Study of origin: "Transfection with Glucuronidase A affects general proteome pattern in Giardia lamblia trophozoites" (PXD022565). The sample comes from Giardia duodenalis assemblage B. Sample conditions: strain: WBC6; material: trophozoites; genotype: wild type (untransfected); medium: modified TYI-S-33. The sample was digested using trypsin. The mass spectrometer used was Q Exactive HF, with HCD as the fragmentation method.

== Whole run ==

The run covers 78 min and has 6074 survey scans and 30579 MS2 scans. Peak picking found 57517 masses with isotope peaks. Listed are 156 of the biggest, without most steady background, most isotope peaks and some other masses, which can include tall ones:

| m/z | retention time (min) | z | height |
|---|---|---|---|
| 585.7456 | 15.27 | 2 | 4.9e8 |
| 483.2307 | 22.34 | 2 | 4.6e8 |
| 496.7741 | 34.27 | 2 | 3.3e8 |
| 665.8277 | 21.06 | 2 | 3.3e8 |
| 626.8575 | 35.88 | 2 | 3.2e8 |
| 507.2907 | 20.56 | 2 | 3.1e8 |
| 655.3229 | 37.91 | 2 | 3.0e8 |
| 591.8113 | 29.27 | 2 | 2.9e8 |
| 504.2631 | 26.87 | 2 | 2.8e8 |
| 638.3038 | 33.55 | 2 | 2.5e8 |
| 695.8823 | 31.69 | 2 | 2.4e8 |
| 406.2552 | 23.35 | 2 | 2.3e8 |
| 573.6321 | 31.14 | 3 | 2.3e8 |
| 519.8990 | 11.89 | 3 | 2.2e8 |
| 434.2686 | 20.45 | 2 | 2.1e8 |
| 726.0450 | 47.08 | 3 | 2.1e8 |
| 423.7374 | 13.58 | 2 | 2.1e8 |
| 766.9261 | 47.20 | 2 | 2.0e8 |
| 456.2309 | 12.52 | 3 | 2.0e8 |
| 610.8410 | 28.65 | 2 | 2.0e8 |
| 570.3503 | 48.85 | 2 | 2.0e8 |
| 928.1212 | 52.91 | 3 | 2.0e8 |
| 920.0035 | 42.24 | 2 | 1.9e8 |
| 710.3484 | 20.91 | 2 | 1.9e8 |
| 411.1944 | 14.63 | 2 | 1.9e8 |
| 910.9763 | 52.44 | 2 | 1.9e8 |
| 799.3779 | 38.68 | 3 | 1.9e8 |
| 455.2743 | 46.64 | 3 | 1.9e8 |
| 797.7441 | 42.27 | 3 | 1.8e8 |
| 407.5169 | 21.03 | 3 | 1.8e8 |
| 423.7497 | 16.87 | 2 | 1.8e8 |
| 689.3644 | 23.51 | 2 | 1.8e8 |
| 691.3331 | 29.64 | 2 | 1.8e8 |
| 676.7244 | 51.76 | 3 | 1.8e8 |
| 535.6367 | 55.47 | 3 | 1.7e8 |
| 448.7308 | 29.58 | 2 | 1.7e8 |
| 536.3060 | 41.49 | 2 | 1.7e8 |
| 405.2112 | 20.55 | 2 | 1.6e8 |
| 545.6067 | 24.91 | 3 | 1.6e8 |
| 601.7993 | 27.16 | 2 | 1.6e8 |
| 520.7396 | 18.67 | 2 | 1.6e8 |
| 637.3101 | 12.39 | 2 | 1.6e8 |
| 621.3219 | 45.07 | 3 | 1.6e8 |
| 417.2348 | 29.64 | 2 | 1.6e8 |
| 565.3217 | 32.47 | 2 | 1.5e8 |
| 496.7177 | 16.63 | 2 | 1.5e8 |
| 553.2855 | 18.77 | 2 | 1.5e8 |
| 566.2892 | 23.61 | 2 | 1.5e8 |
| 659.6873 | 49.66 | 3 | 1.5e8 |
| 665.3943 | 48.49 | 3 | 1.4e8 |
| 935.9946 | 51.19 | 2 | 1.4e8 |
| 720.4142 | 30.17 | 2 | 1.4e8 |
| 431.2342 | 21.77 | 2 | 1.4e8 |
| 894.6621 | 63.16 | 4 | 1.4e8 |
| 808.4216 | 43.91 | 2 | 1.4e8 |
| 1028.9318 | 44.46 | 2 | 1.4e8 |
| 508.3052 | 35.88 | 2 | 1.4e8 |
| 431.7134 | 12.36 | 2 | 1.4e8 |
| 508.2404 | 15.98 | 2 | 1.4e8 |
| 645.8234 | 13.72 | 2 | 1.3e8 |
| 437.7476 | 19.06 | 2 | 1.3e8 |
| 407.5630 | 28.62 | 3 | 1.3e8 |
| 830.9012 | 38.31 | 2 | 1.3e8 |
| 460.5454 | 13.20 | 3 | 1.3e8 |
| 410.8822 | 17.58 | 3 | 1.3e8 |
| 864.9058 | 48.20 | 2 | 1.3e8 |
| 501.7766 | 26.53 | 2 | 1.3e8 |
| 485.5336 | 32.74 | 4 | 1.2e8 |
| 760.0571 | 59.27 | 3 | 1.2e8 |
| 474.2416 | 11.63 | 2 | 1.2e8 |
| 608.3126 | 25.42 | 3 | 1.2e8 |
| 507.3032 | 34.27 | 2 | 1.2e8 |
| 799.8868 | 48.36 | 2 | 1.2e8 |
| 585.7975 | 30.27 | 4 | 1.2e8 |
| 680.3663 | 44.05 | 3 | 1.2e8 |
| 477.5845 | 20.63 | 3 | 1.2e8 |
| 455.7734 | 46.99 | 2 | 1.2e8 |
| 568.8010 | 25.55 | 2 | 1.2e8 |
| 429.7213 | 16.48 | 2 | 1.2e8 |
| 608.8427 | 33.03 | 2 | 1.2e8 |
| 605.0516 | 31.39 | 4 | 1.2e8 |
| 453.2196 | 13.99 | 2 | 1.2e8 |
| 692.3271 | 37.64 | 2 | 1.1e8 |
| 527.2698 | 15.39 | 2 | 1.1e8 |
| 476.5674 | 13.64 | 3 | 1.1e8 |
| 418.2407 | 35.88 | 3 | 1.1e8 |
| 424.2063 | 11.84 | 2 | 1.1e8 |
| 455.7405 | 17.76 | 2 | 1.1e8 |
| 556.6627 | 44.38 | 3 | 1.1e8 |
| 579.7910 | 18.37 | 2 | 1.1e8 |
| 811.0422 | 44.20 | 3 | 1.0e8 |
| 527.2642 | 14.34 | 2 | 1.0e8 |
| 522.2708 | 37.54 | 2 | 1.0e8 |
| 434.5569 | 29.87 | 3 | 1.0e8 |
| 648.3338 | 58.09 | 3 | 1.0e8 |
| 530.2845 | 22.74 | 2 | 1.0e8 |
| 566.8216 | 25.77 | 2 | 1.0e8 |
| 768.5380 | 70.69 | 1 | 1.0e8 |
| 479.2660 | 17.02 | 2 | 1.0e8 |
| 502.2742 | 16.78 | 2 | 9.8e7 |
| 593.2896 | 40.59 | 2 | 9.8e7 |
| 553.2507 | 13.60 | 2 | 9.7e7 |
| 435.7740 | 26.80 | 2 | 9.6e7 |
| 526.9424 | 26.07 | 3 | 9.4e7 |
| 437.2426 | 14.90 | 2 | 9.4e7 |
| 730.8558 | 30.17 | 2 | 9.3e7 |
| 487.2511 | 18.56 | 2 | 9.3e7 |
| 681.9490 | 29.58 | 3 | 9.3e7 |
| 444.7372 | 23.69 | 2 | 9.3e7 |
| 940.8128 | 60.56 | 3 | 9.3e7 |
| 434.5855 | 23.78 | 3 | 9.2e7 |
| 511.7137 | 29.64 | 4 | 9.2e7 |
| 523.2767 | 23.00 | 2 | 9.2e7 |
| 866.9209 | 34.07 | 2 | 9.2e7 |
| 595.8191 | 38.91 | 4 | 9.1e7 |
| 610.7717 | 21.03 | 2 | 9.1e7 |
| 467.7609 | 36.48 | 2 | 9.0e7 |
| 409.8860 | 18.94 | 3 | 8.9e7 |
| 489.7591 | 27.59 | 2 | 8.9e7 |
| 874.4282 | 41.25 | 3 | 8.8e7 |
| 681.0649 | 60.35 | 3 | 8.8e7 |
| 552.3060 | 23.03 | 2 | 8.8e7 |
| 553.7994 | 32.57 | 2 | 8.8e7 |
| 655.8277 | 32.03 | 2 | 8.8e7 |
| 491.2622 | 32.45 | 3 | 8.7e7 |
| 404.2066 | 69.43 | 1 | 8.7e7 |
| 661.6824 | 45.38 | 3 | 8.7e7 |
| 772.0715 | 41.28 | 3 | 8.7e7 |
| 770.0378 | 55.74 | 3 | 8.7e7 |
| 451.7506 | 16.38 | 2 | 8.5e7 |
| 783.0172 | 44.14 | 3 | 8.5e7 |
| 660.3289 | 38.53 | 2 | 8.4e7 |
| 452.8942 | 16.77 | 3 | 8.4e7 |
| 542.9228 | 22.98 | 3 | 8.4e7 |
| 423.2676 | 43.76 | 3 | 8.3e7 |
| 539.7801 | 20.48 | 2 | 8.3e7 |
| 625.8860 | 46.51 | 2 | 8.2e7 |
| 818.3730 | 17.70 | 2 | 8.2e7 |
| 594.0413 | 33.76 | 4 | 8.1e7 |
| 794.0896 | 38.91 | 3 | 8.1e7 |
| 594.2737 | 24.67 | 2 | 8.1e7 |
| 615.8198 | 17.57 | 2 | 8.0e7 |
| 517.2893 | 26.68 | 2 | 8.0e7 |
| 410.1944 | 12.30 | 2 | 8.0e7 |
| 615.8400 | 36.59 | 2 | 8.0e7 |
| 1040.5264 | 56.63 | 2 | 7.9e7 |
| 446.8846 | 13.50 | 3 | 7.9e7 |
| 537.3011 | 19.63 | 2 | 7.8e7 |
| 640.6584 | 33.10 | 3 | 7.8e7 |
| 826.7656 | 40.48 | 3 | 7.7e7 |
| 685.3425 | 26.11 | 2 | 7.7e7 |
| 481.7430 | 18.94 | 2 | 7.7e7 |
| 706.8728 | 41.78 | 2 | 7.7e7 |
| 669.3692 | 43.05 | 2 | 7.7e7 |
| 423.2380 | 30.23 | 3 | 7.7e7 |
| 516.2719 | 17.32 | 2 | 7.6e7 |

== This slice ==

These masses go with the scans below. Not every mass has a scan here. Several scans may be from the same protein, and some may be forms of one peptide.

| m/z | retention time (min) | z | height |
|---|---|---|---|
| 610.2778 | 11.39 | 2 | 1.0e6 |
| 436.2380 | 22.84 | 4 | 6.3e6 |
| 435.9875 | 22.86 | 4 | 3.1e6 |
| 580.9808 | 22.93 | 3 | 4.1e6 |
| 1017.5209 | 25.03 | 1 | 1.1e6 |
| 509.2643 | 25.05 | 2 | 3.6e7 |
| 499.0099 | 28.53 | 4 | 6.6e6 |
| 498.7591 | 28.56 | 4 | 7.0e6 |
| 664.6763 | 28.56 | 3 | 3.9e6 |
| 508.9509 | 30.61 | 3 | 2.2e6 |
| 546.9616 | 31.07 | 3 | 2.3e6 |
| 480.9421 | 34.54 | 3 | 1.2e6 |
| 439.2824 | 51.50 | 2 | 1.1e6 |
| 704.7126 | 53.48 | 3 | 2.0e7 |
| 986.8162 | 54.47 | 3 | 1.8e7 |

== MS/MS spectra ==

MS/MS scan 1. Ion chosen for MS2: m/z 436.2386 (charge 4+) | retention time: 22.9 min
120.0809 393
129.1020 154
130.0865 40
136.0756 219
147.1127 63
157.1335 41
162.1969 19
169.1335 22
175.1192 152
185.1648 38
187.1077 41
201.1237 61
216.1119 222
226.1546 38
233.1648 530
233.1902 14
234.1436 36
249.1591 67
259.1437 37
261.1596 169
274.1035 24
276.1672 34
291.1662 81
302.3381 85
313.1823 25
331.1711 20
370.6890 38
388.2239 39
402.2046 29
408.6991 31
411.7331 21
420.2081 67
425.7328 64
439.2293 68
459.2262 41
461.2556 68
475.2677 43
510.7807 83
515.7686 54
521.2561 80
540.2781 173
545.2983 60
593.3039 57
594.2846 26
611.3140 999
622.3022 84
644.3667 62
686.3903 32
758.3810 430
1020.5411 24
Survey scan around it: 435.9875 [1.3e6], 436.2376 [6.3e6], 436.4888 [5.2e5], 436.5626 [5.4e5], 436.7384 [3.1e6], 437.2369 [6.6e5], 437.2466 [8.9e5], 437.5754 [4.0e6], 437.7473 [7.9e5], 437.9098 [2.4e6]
Assignments:
y1	147.1127
y2	234.1436
y3	291.1662
y4	420.2081
y5	521.2561
y6	622.3022
b8²⁺	425.7328
b9²⁺	475.2677
b10²⁺	510.7807
y1-H2O	129.1020
y1-NH3	130.0865
y4-H2O	402.2046
y10-H2O	1020.5411
a2	169.1335
int(EGS)	274.1035
imm F	120.0809
Leading candidate: VPKPGHSFVAVTTEGSK with an M+1 precursor
Assignment confidence: 0.99

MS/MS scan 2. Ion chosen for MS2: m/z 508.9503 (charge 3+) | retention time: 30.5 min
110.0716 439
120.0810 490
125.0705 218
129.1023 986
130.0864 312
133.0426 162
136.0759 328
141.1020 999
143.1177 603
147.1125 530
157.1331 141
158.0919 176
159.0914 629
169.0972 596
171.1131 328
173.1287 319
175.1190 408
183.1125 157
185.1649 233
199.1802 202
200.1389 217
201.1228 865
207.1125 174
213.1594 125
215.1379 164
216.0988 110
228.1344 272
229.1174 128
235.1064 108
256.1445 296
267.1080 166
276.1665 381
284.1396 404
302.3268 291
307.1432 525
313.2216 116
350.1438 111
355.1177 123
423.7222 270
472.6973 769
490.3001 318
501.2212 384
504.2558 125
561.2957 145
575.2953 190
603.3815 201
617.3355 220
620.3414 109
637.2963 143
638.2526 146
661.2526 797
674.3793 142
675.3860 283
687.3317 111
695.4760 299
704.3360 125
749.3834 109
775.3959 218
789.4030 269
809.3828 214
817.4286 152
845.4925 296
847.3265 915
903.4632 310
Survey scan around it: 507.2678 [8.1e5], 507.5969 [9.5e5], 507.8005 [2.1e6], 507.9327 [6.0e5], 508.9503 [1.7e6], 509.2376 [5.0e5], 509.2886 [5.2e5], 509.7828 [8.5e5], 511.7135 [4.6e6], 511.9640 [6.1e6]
Assignments:
y1	147.1125
y4	490.3001
y5	603.3815
b2	229.1174
b7	809.3828
b10²⁺	575.2953
y1-H2O	129.1023
y1-NH3	130.0864
a2	201.1228
imm H	110.0716
Leading candidate: DIEHTVNLLNTKK
Assignment confidence: 0.99

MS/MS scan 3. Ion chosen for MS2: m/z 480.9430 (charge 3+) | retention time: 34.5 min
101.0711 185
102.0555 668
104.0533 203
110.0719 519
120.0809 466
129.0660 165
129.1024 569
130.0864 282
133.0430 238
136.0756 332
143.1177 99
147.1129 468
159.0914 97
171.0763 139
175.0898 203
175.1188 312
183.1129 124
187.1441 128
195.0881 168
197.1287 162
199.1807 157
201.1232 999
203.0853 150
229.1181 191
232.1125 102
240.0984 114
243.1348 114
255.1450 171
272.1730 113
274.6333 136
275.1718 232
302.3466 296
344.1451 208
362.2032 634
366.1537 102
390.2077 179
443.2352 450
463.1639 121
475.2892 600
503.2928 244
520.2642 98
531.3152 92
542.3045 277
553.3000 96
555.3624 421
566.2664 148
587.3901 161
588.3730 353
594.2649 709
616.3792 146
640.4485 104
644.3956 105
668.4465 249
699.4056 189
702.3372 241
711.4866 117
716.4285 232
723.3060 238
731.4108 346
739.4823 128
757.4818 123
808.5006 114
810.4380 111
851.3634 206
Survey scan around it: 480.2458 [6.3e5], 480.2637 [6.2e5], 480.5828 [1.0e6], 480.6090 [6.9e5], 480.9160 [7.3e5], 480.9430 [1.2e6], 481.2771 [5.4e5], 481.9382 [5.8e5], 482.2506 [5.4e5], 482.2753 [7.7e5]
Assignments:
y1	175.1188
y2	272.1730
y4	443.2352
y5	542.3045
y6	702.3372
b5	555.3624
b6	668.4465
b7	739.4823
y2-NH3	255.1450
a6	640.4485
a7	711.4866
imm C(cam)	133.0430
Leading candidate: RLTIALAC[Carbamidomethyl]VGNPR
Assignment confidence: 0.90
Likely also present: HGNGDLEQILSGAK (3+), giving y1 147.1129, b2 195.0881, y3 275.1718, y4 362.2032, b4 366.1537, y5 475.2892, y6 588.3730, b6 594.2649, y7 716.4285, b7 723.3060, b8 851.3634

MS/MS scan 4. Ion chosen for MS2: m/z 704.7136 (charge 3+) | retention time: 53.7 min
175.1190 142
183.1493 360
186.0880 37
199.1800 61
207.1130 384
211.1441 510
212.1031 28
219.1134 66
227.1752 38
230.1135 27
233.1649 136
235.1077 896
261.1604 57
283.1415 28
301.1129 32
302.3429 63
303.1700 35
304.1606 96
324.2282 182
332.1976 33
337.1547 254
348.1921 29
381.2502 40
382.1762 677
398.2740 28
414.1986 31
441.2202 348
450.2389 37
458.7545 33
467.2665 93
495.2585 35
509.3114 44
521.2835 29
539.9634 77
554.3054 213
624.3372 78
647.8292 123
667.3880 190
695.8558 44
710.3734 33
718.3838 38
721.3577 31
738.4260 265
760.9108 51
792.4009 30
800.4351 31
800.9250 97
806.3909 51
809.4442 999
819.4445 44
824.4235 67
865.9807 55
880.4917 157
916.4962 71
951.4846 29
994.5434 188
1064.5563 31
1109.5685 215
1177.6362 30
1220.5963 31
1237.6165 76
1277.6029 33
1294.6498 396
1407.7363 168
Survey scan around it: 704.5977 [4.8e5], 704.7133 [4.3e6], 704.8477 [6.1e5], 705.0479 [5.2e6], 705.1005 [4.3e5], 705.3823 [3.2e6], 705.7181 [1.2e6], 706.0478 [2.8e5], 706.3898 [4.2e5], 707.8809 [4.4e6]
Assignments:
y1	175.1190
y2	304.1606
y3	441.2202
y4	554.3054
y5	667.3880
y6	738.4260
y8	880.4917
y9	994.5434
y10	1109.5685
y12	1294.6498
y12²⁺	647.8292
y13	1407.7363
y14²⁺	760.9108
y15²⁺	809.4442
y16²⁺	865.9807
b2	235.1077
b3	382.1762
b4	495.2585
y11-NH3	1220.5963
y13-NH3²⁺	695.8558
y15-H2O²⁺	800.4351
y15-NH3²⁺	800.9250
a2	207.1130
a4	467.2665
int(LP-CO)	183.1493
int(GQ)	186.0880
int(LL-CO)	199.1800
int(LP)	211.1441
int(AF)	219.1134
int(LL)	227.1752
int(FL-CO)	233.1649
int(FL)	261.1604
int(GQD)	301.1129
int(LPL)	324.2282
int(AFL)	332.1976
int(PLLG)	381.2502
int(LGQD)	414.1986
int(PLLGQ)	509.3114
int(PLLGQD)	624.3372
Leading candidate: YAFLPLLGQDNAAALIHER
Assignment confidence: 0.99

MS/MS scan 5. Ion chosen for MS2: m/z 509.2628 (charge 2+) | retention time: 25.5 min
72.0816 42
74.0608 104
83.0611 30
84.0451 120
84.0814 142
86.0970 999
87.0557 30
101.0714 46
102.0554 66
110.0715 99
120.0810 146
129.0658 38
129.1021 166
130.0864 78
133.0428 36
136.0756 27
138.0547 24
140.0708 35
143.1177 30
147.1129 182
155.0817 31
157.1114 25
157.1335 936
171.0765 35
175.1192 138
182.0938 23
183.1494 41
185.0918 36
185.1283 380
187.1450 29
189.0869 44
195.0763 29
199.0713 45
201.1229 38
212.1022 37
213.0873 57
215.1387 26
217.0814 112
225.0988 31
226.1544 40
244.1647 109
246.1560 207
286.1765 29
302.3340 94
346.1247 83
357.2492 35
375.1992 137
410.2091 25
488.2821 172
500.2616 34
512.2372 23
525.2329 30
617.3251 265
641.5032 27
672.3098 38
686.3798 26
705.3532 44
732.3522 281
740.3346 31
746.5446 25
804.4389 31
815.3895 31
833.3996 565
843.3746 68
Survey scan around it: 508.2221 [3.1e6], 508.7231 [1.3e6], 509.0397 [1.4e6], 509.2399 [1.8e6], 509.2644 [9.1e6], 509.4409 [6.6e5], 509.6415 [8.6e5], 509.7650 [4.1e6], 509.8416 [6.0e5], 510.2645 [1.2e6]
Assignments:
y1	175.1192
y2	246.1560
y3	375.1992
y4	488.2821
y5	617.3251
y6	732.3522
y7	833.3996
b2	185.1283
b3	286.1765
y7-H2O	815.3895
b5-H2O	512.2372
a2	157.1335
precursor-H2O²⁺	500.2616
int(LT-CO)	187.1450
int(TD-CO)	189.0869
int(TD-H2O)	199.0713
int(LT)	215.1387
int(TD)	217.0814
int(TDE)	346.1247
imm T	74.0608
imm E-H2O	84.0451
imm L/I	86.0970
imm E	102.0554
Leading candidate: ALTDEIEAR
Assignment confidence: 0.99

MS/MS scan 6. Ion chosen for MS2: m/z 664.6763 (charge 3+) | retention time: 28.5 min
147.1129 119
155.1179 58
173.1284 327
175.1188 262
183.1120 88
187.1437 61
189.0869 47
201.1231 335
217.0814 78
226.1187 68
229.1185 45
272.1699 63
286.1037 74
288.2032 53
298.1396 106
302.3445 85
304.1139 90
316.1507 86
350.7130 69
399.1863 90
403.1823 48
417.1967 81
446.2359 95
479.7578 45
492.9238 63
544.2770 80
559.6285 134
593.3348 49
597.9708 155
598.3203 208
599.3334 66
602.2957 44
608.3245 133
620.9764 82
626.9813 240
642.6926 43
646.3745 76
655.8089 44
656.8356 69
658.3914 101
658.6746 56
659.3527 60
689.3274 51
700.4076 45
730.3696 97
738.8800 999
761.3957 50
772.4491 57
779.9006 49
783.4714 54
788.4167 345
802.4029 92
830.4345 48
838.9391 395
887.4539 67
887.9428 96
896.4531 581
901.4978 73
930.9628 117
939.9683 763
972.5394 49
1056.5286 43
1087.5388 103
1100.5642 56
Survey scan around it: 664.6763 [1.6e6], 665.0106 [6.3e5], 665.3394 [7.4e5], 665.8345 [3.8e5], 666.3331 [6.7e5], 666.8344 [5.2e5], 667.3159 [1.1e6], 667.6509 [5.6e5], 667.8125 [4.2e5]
Assignments:
y1	175.1188
y6²⁺	350.7130
y8²⁺	479.7578
y9	1087.5388
y9²⁺	544.2770
y10²⁺	608.3245
y12²⁺	738.8800
y13²⁺	788.4167
y14²⁺	838.9391
y14³⁺	559.6285
y15²⁺	896.4531
y15³⁺	597.9708
y16²⁺	939.9683
y16³⁺	626.9813
b2	201.1231
b3	316.1507
b4	417.1967
y11-NH3²⁺	656.8356
y12-NH3²⁺	730.3696
y13-NH3²⁺	779.9006
y15-NH3²⁺	887.9428
y16-H2O²⁺	930.9628
b2-H2O	183.1120
b3-H2O	298.1396
b4-H2O	399.1863
b8-H2O	887.4539
a2	173.1284
precursor-H2O³⁺	658.6746
int(DT-CO)	189.0869
int(DT)	217.0814
int(SDT-H2O)	286.1037
int(SDT)	304.1139
int(SDTV)	403.1823
Leading candidate: LSDTVFNKEEENAALRR
Assignment confidence: 0.99

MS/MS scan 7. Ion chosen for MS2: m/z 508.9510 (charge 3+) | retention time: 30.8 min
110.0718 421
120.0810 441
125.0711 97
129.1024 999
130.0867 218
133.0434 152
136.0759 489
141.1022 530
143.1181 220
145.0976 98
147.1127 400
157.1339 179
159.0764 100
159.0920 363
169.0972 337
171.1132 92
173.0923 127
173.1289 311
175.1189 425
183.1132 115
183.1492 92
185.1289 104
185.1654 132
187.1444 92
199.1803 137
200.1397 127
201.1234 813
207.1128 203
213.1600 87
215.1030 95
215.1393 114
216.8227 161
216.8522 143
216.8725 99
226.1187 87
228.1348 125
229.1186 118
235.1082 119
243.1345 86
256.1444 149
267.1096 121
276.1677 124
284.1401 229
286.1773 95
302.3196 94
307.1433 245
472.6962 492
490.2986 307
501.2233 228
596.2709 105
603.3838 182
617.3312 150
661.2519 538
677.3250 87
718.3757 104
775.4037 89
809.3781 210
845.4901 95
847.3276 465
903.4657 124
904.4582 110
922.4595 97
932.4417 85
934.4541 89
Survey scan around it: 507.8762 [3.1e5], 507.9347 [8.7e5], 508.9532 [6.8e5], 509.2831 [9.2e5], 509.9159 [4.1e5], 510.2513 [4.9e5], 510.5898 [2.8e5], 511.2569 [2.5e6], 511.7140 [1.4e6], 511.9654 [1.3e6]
Same precursor as scan 2 and at about the same time. Recurring here: scan 2's b2, b7, y1, y4 and y5.
Assignments:
y1	147.1127
y4	490.2986
y5	603.3838
b2	229.1186
b5	596.2709
b7	809.3781
b8	922.4595
y1-H2O	129.1024
y1-NH3	130.0867
b6-H2O	677.3250
b8-H2O	904.4582
a2	201.1234
imm H	110.0718
Leading candidate: DIEHTVNLLNTKK
Assignment confidence: 0.99

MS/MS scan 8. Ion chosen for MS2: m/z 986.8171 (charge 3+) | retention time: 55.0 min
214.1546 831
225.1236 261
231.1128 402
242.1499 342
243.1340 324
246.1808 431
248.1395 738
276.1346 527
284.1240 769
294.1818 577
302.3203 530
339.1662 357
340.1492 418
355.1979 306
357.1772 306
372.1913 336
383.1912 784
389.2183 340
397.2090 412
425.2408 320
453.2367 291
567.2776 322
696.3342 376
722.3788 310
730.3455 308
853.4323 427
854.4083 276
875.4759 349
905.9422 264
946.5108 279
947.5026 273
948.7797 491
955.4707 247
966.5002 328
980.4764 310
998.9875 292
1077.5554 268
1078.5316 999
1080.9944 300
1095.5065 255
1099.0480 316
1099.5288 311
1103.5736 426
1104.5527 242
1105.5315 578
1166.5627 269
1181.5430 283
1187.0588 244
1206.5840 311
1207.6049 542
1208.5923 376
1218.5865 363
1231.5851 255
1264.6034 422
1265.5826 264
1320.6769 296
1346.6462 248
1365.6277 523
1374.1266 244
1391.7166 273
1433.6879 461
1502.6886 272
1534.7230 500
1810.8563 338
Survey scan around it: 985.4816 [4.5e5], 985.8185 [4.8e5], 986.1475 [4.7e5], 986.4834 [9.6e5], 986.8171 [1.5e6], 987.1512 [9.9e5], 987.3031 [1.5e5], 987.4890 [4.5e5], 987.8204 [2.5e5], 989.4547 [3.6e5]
Assignments:
y6	722.3788
y7	853.4323
y8	966.5002
y9	1103.5736
y10	1218.5865
y11	1346.6462
y12	1433.6879
y13	1534.7230
y15	1810.8563
y15²⁺	905.9422
y16²⁺	955.4707
y17²⁺	998.9875
y19²⁺	1099.0480
b2	276.1346
b3	389.2183
b3-NH3	372.1913
a2	248.1395
precursor-H2O³⁺	980.4764
Leading candidate: QFLEDQSLSVYLTSQDHLMAAEYIR with an M+1 precursor
Assignment confidence: 0.98

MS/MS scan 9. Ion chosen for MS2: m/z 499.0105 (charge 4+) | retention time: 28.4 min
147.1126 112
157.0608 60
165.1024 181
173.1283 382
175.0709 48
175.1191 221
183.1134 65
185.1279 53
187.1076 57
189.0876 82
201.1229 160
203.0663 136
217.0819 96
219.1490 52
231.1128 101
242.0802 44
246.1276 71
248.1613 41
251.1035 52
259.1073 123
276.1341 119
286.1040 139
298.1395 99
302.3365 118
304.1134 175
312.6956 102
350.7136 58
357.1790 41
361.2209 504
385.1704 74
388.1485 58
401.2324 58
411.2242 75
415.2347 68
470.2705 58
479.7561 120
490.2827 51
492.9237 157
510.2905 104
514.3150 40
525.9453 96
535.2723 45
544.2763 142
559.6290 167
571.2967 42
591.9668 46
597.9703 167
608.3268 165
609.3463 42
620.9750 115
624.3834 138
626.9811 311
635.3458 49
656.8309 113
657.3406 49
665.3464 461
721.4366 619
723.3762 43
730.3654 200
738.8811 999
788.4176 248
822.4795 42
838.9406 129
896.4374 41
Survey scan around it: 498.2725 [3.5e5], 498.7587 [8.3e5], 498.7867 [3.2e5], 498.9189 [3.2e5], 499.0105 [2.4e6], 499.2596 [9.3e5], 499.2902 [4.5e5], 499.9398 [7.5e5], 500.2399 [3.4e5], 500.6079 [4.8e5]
Assignments:
y1	175.1191
y6²⁺	350.7136
y7²⁺	415.2347
y8²⁺	479.7561
y9²⁺	544.2763
y10²⁺	608.3268
y11²⁺	665.3464
y12²⁺	738.8811
y12³⁺	492.9237
y13²⁺	788.4176
y13³⁺	525.9453
y14²⁺	838.9406
y14³⁺	559.6290
y15³⁺	597.9703
y16³⁺	626.9811
b2	201.1229
y9-H2O²⁺	535.2723
y11-NH3²⁺	656.8309
y12-NH3²⁺	730.3654
b2-H2O	183.1134
b3-H2O	298.1395
a2	173.1283
int(SD-CO)	175.0709
int(AL)	185.1279
int(DT-CO)	189.0876
int(SD)	203.0663
int(DT)	217.0819
int(SDT-H2O)	286.1040
int(SDT)	304.1134
Leading candidate: LSDTVFNKEEENAALRR with an M+1 precursor
Assignment confidence: 0.99

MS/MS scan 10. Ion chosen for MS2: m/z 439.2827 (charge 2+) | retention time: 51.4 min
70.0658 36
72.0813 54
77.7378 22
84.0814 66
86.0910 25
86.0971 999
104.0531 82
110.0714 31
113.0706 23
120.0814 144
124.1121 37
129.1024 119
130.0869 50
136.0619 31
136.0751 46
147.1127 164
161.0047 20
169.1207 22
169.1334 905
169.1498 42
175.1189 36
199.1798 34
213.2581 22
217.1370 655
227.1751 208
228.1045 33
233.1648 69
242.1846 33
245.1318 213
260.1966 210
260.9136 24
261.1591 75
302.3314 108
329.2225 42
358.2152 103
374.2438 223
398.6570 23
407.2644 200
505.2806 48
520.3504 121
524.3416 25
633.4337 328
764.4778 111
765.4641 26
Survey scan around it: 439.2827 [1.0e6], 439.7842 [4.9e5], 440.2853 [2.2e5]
Assignments:
y1	147.1127
y2	260.1966
y3	407.2644
y4	520.3504
y5	633.4337
y6	764.4778
b2	245.1318
b3	358.2152
y1-H2O	129.1024
y1-NH3	130.0869
y2-H2O	242.1846
a2	217.1370
int(LL-CO)	199.1798
int(LL)	227.1751
int(LF-CO)	233.1648
int(LF)	261.1591
int(LLF)	374.2438
int(MLLF)	505.2806
imm K-NH3	84.0814
imm L/I	86.0971
imm M	104.0531
imm F	120.0814
Leading candidate: LMLLFLK
Assignment confidence: 0.99

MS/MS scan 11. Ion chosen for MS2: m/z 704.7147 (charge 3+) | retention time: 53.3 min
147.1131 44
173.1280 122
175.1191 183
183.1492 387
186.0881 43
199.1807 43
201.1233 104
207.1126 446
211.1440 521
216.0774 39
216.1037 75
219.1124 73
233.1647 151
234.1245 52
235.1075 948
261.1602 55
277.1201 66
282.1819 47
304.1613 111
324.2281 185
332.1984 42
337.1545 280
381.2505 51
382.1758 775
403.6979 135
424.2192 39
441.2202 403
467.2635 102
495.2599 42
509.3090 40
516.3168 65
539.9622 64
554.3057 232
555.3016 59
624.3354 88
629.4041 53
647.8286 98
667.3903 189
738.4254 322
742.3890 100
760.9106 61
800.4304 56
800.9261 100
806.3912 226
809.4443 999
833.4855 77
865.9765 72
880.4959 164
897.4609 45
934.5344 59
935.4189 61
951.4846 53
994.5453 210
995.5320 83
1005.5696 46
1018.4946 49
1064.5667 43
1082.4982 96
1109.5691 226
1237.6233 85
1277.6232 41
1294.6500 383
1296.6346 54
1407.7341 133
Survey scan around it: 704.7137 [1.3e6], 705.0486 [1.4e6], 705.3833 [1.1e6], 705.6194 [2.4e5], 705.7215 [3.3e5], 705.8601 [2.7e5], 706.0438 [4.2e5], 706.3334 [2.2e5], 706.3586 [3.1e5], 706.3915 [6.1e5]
Same precursor as scan 4 and at about the same time. Recurring here: that scan's y9, y10, y12, y12²⁺, y13, y14²⁺, y15²⁺ and y16²⁺.
Assignments:
y1	175.1191
y2	304.1613
y3	441.2202
y4	554.3057
y5	667.3903
y6	738.4254
y8	880.4959
y9	994.5453
y10	1109.5691
y11	1237.6233
y12	1294.6500
y12²⁺	647.8286
y13	1407.7341
y14²⁺	760.9106
y15²⁺	809.4443
y16²⁺	865.9765
b2	235.1075
b3	382.1758
b4	495.2599
y12-NH3	1277.6232
y15-H2O²⁺	800.4304
y15-NH3²⁺	800.9261
a2	207.1126
a4	467.2635
int(LP-CO)	183.1492
int(GQ)	186.0881
int(LP)	211.1440
int(AF)	219.1124
int(FL-CO)	233.1647
int(FL)	261.1602
int(LPL)	324.2281
int(AFL)	332.1984
int(PLLG)	381.2505
int(PLLGQ)	509.3090
int(PLLGQD)	624.3354
Leading candidate: YAFLPLLGQDNAAALIHER
Assignment confidence: 0.99

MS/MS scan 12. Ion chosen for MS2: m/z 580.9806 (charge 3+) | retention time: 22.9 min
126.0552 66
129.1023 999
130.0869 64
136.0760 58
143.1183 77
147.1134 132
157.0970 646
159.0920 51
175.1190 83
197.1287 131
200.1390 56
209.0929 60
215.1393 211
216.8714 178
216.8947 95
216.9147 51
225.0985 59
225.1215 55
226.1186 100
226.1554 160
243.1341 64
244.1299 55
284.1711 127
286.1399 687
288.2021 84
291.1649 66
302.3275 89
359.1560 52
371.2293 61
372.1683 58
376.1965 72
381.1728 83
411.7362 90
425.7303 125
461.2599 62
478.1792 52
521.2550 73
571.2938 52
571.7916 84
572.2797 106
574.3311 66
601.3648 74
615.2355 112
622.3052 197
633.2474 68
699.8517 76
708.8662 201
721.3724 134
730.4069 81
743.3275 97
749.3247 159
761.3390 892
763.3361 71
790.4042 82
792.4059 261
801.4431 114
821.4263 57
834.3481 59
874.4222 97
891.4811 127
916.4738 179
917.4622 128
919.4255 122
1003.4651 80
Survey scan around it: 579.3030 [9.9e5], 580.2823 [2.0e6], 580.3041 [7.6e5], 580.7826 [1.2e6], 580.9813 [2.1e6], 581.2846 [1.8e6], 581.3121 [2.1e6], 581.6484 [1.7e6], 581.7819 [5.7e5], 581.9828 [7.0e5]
Assignments:
y1	147.1134
y3	291.1649
y5	521.2550
y6	622.3052
y7	721.3724
y8	792.4059
y9	891.4811
y14²⁺	708.8662
y16²⁺	821.4263
b2	197.1287
b8²⁺	425.7303
y1-H2O	129.1023
y1-NH3	130.0869
y14-H2O²⁺	699.8517
Leading candidate: VPKPGHSFVAVTTEGSK
Assignment confidence: 0.99
Likely also present: GVEIPC[Carbamidomethyl]GYHK (2+), giving b2 157.0970, y2 284.1711, b3 286.1399, y6 761.3390, y7 874.4222, y8 1003.4651

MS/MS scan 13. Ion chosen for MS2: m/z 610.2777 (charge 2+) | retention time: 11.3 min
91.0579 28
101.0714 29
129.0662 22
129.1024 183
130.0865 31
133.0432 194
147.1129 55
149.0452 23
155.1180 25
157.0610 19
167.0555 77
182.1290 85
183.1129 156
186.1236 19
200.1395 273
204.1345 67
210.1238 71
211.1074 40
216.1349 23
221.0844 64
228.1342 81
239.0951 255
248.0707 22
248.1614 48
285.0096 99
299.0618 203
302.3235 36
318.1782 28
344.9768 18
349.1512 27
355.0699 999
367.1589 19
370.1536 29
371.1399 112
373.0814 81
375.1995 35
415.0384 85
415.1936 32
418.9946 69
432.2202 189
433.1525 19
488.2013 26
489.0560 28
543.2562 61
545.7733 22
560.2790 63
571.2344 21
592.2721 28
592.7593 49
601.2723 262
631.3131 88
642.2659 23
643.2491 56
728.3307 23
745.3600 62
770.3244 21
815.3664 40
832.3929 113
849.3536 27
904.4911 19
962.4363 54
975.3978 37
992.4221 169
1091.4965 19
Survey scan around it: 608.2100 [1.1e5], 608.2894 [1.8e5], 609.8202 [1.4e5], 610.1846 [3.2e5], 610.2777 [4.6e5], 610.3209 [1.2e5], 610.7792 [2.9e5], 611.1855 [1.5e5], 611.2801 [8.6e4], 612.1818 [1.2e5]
Assignments:
y1	147.1129
y2	204.1345
y3	318.1782
y4	375.1995
y5	432.2202
y6	560.2790
y7	631.3131
y8	745.3600
y9	832.3929
y10	992.4221
y11	1091.4965
b2	228.1342
y1-H2O	129.1024
y1-NH3	130.0865
y2-H2O	186.1236
y5-NH3	415.1936
y6-NH3	543.2562
y8-NH3	728.3307
y9-NH3	815.3664
y10-NH3	975.3978
y10-NH3²⁺	488.2013
b2-H2O	210.1238
b2-NH3	211.1074
b3-H2O	370.1536
b3-NH3	371.1399
b5-H2O	571.2344
b6-H2O	642.2659
b6-NH3	643.2491
b7-H2O	770.3244
a1	101.0714
a2	200.1395
precursor-H2O²⁺	601.2723
int(C[Carbamidomethyl]S)	248.0707
int(C[Carbamidomethyl]SNA)	433.1525
imm C(cam)	133.0432
Leading candidate: QVC[Carbamidomethyl]SNAQGGNGK
Assignment confidence: 0.99

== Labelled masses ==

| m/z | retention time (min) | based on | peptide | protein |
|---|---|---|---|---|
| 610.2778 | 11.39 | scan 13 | QVC[Carbamidomethyl]SNAQGGNGK | - |
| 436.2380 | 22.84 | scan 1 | VPKPGHSFVAVTTEGSK with an M+1 precursor | - |
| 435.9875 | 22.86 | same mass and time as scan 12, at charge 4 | VPKPGHSFVAVTTEGSK | - |
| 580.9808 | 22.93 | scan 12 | VPKPGHSFVAVTTEGSK | - |
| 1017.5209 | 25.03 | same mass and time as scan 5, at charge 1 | ALTDEIEAR | - |
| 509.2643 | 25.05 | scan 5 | ALTDEIEAR | - |
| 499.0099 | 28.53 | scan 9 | LSDTVFNKEEENAALRR with an M+1 precursor | - |
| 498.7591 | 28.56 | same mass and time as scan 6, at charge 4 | LSDTVFNKEEENAALRR | - |
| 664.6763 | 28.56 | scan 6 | LSDTVFNKEEENAALRR | - |
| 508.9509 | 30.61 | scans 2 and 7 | DIEHTVNLLNTKK | - |
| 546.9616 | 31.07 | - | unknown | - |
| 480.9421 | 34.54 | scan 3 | RLTIALAC[Carbamidomethyl]VGNPR | - |
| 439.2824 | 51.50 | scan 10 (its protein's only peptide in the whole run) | LMLLFLK | Uncharacterized protein (A0A132NVZ7) (rests on one peptide) |
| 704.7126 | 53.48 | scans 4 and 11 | YAFLPLLGQDNAAALIHER | - |
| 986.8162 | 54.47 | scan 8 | QFLEDQSLSVYLTSQDHLMAAEYIR with an M+1 precursor | - |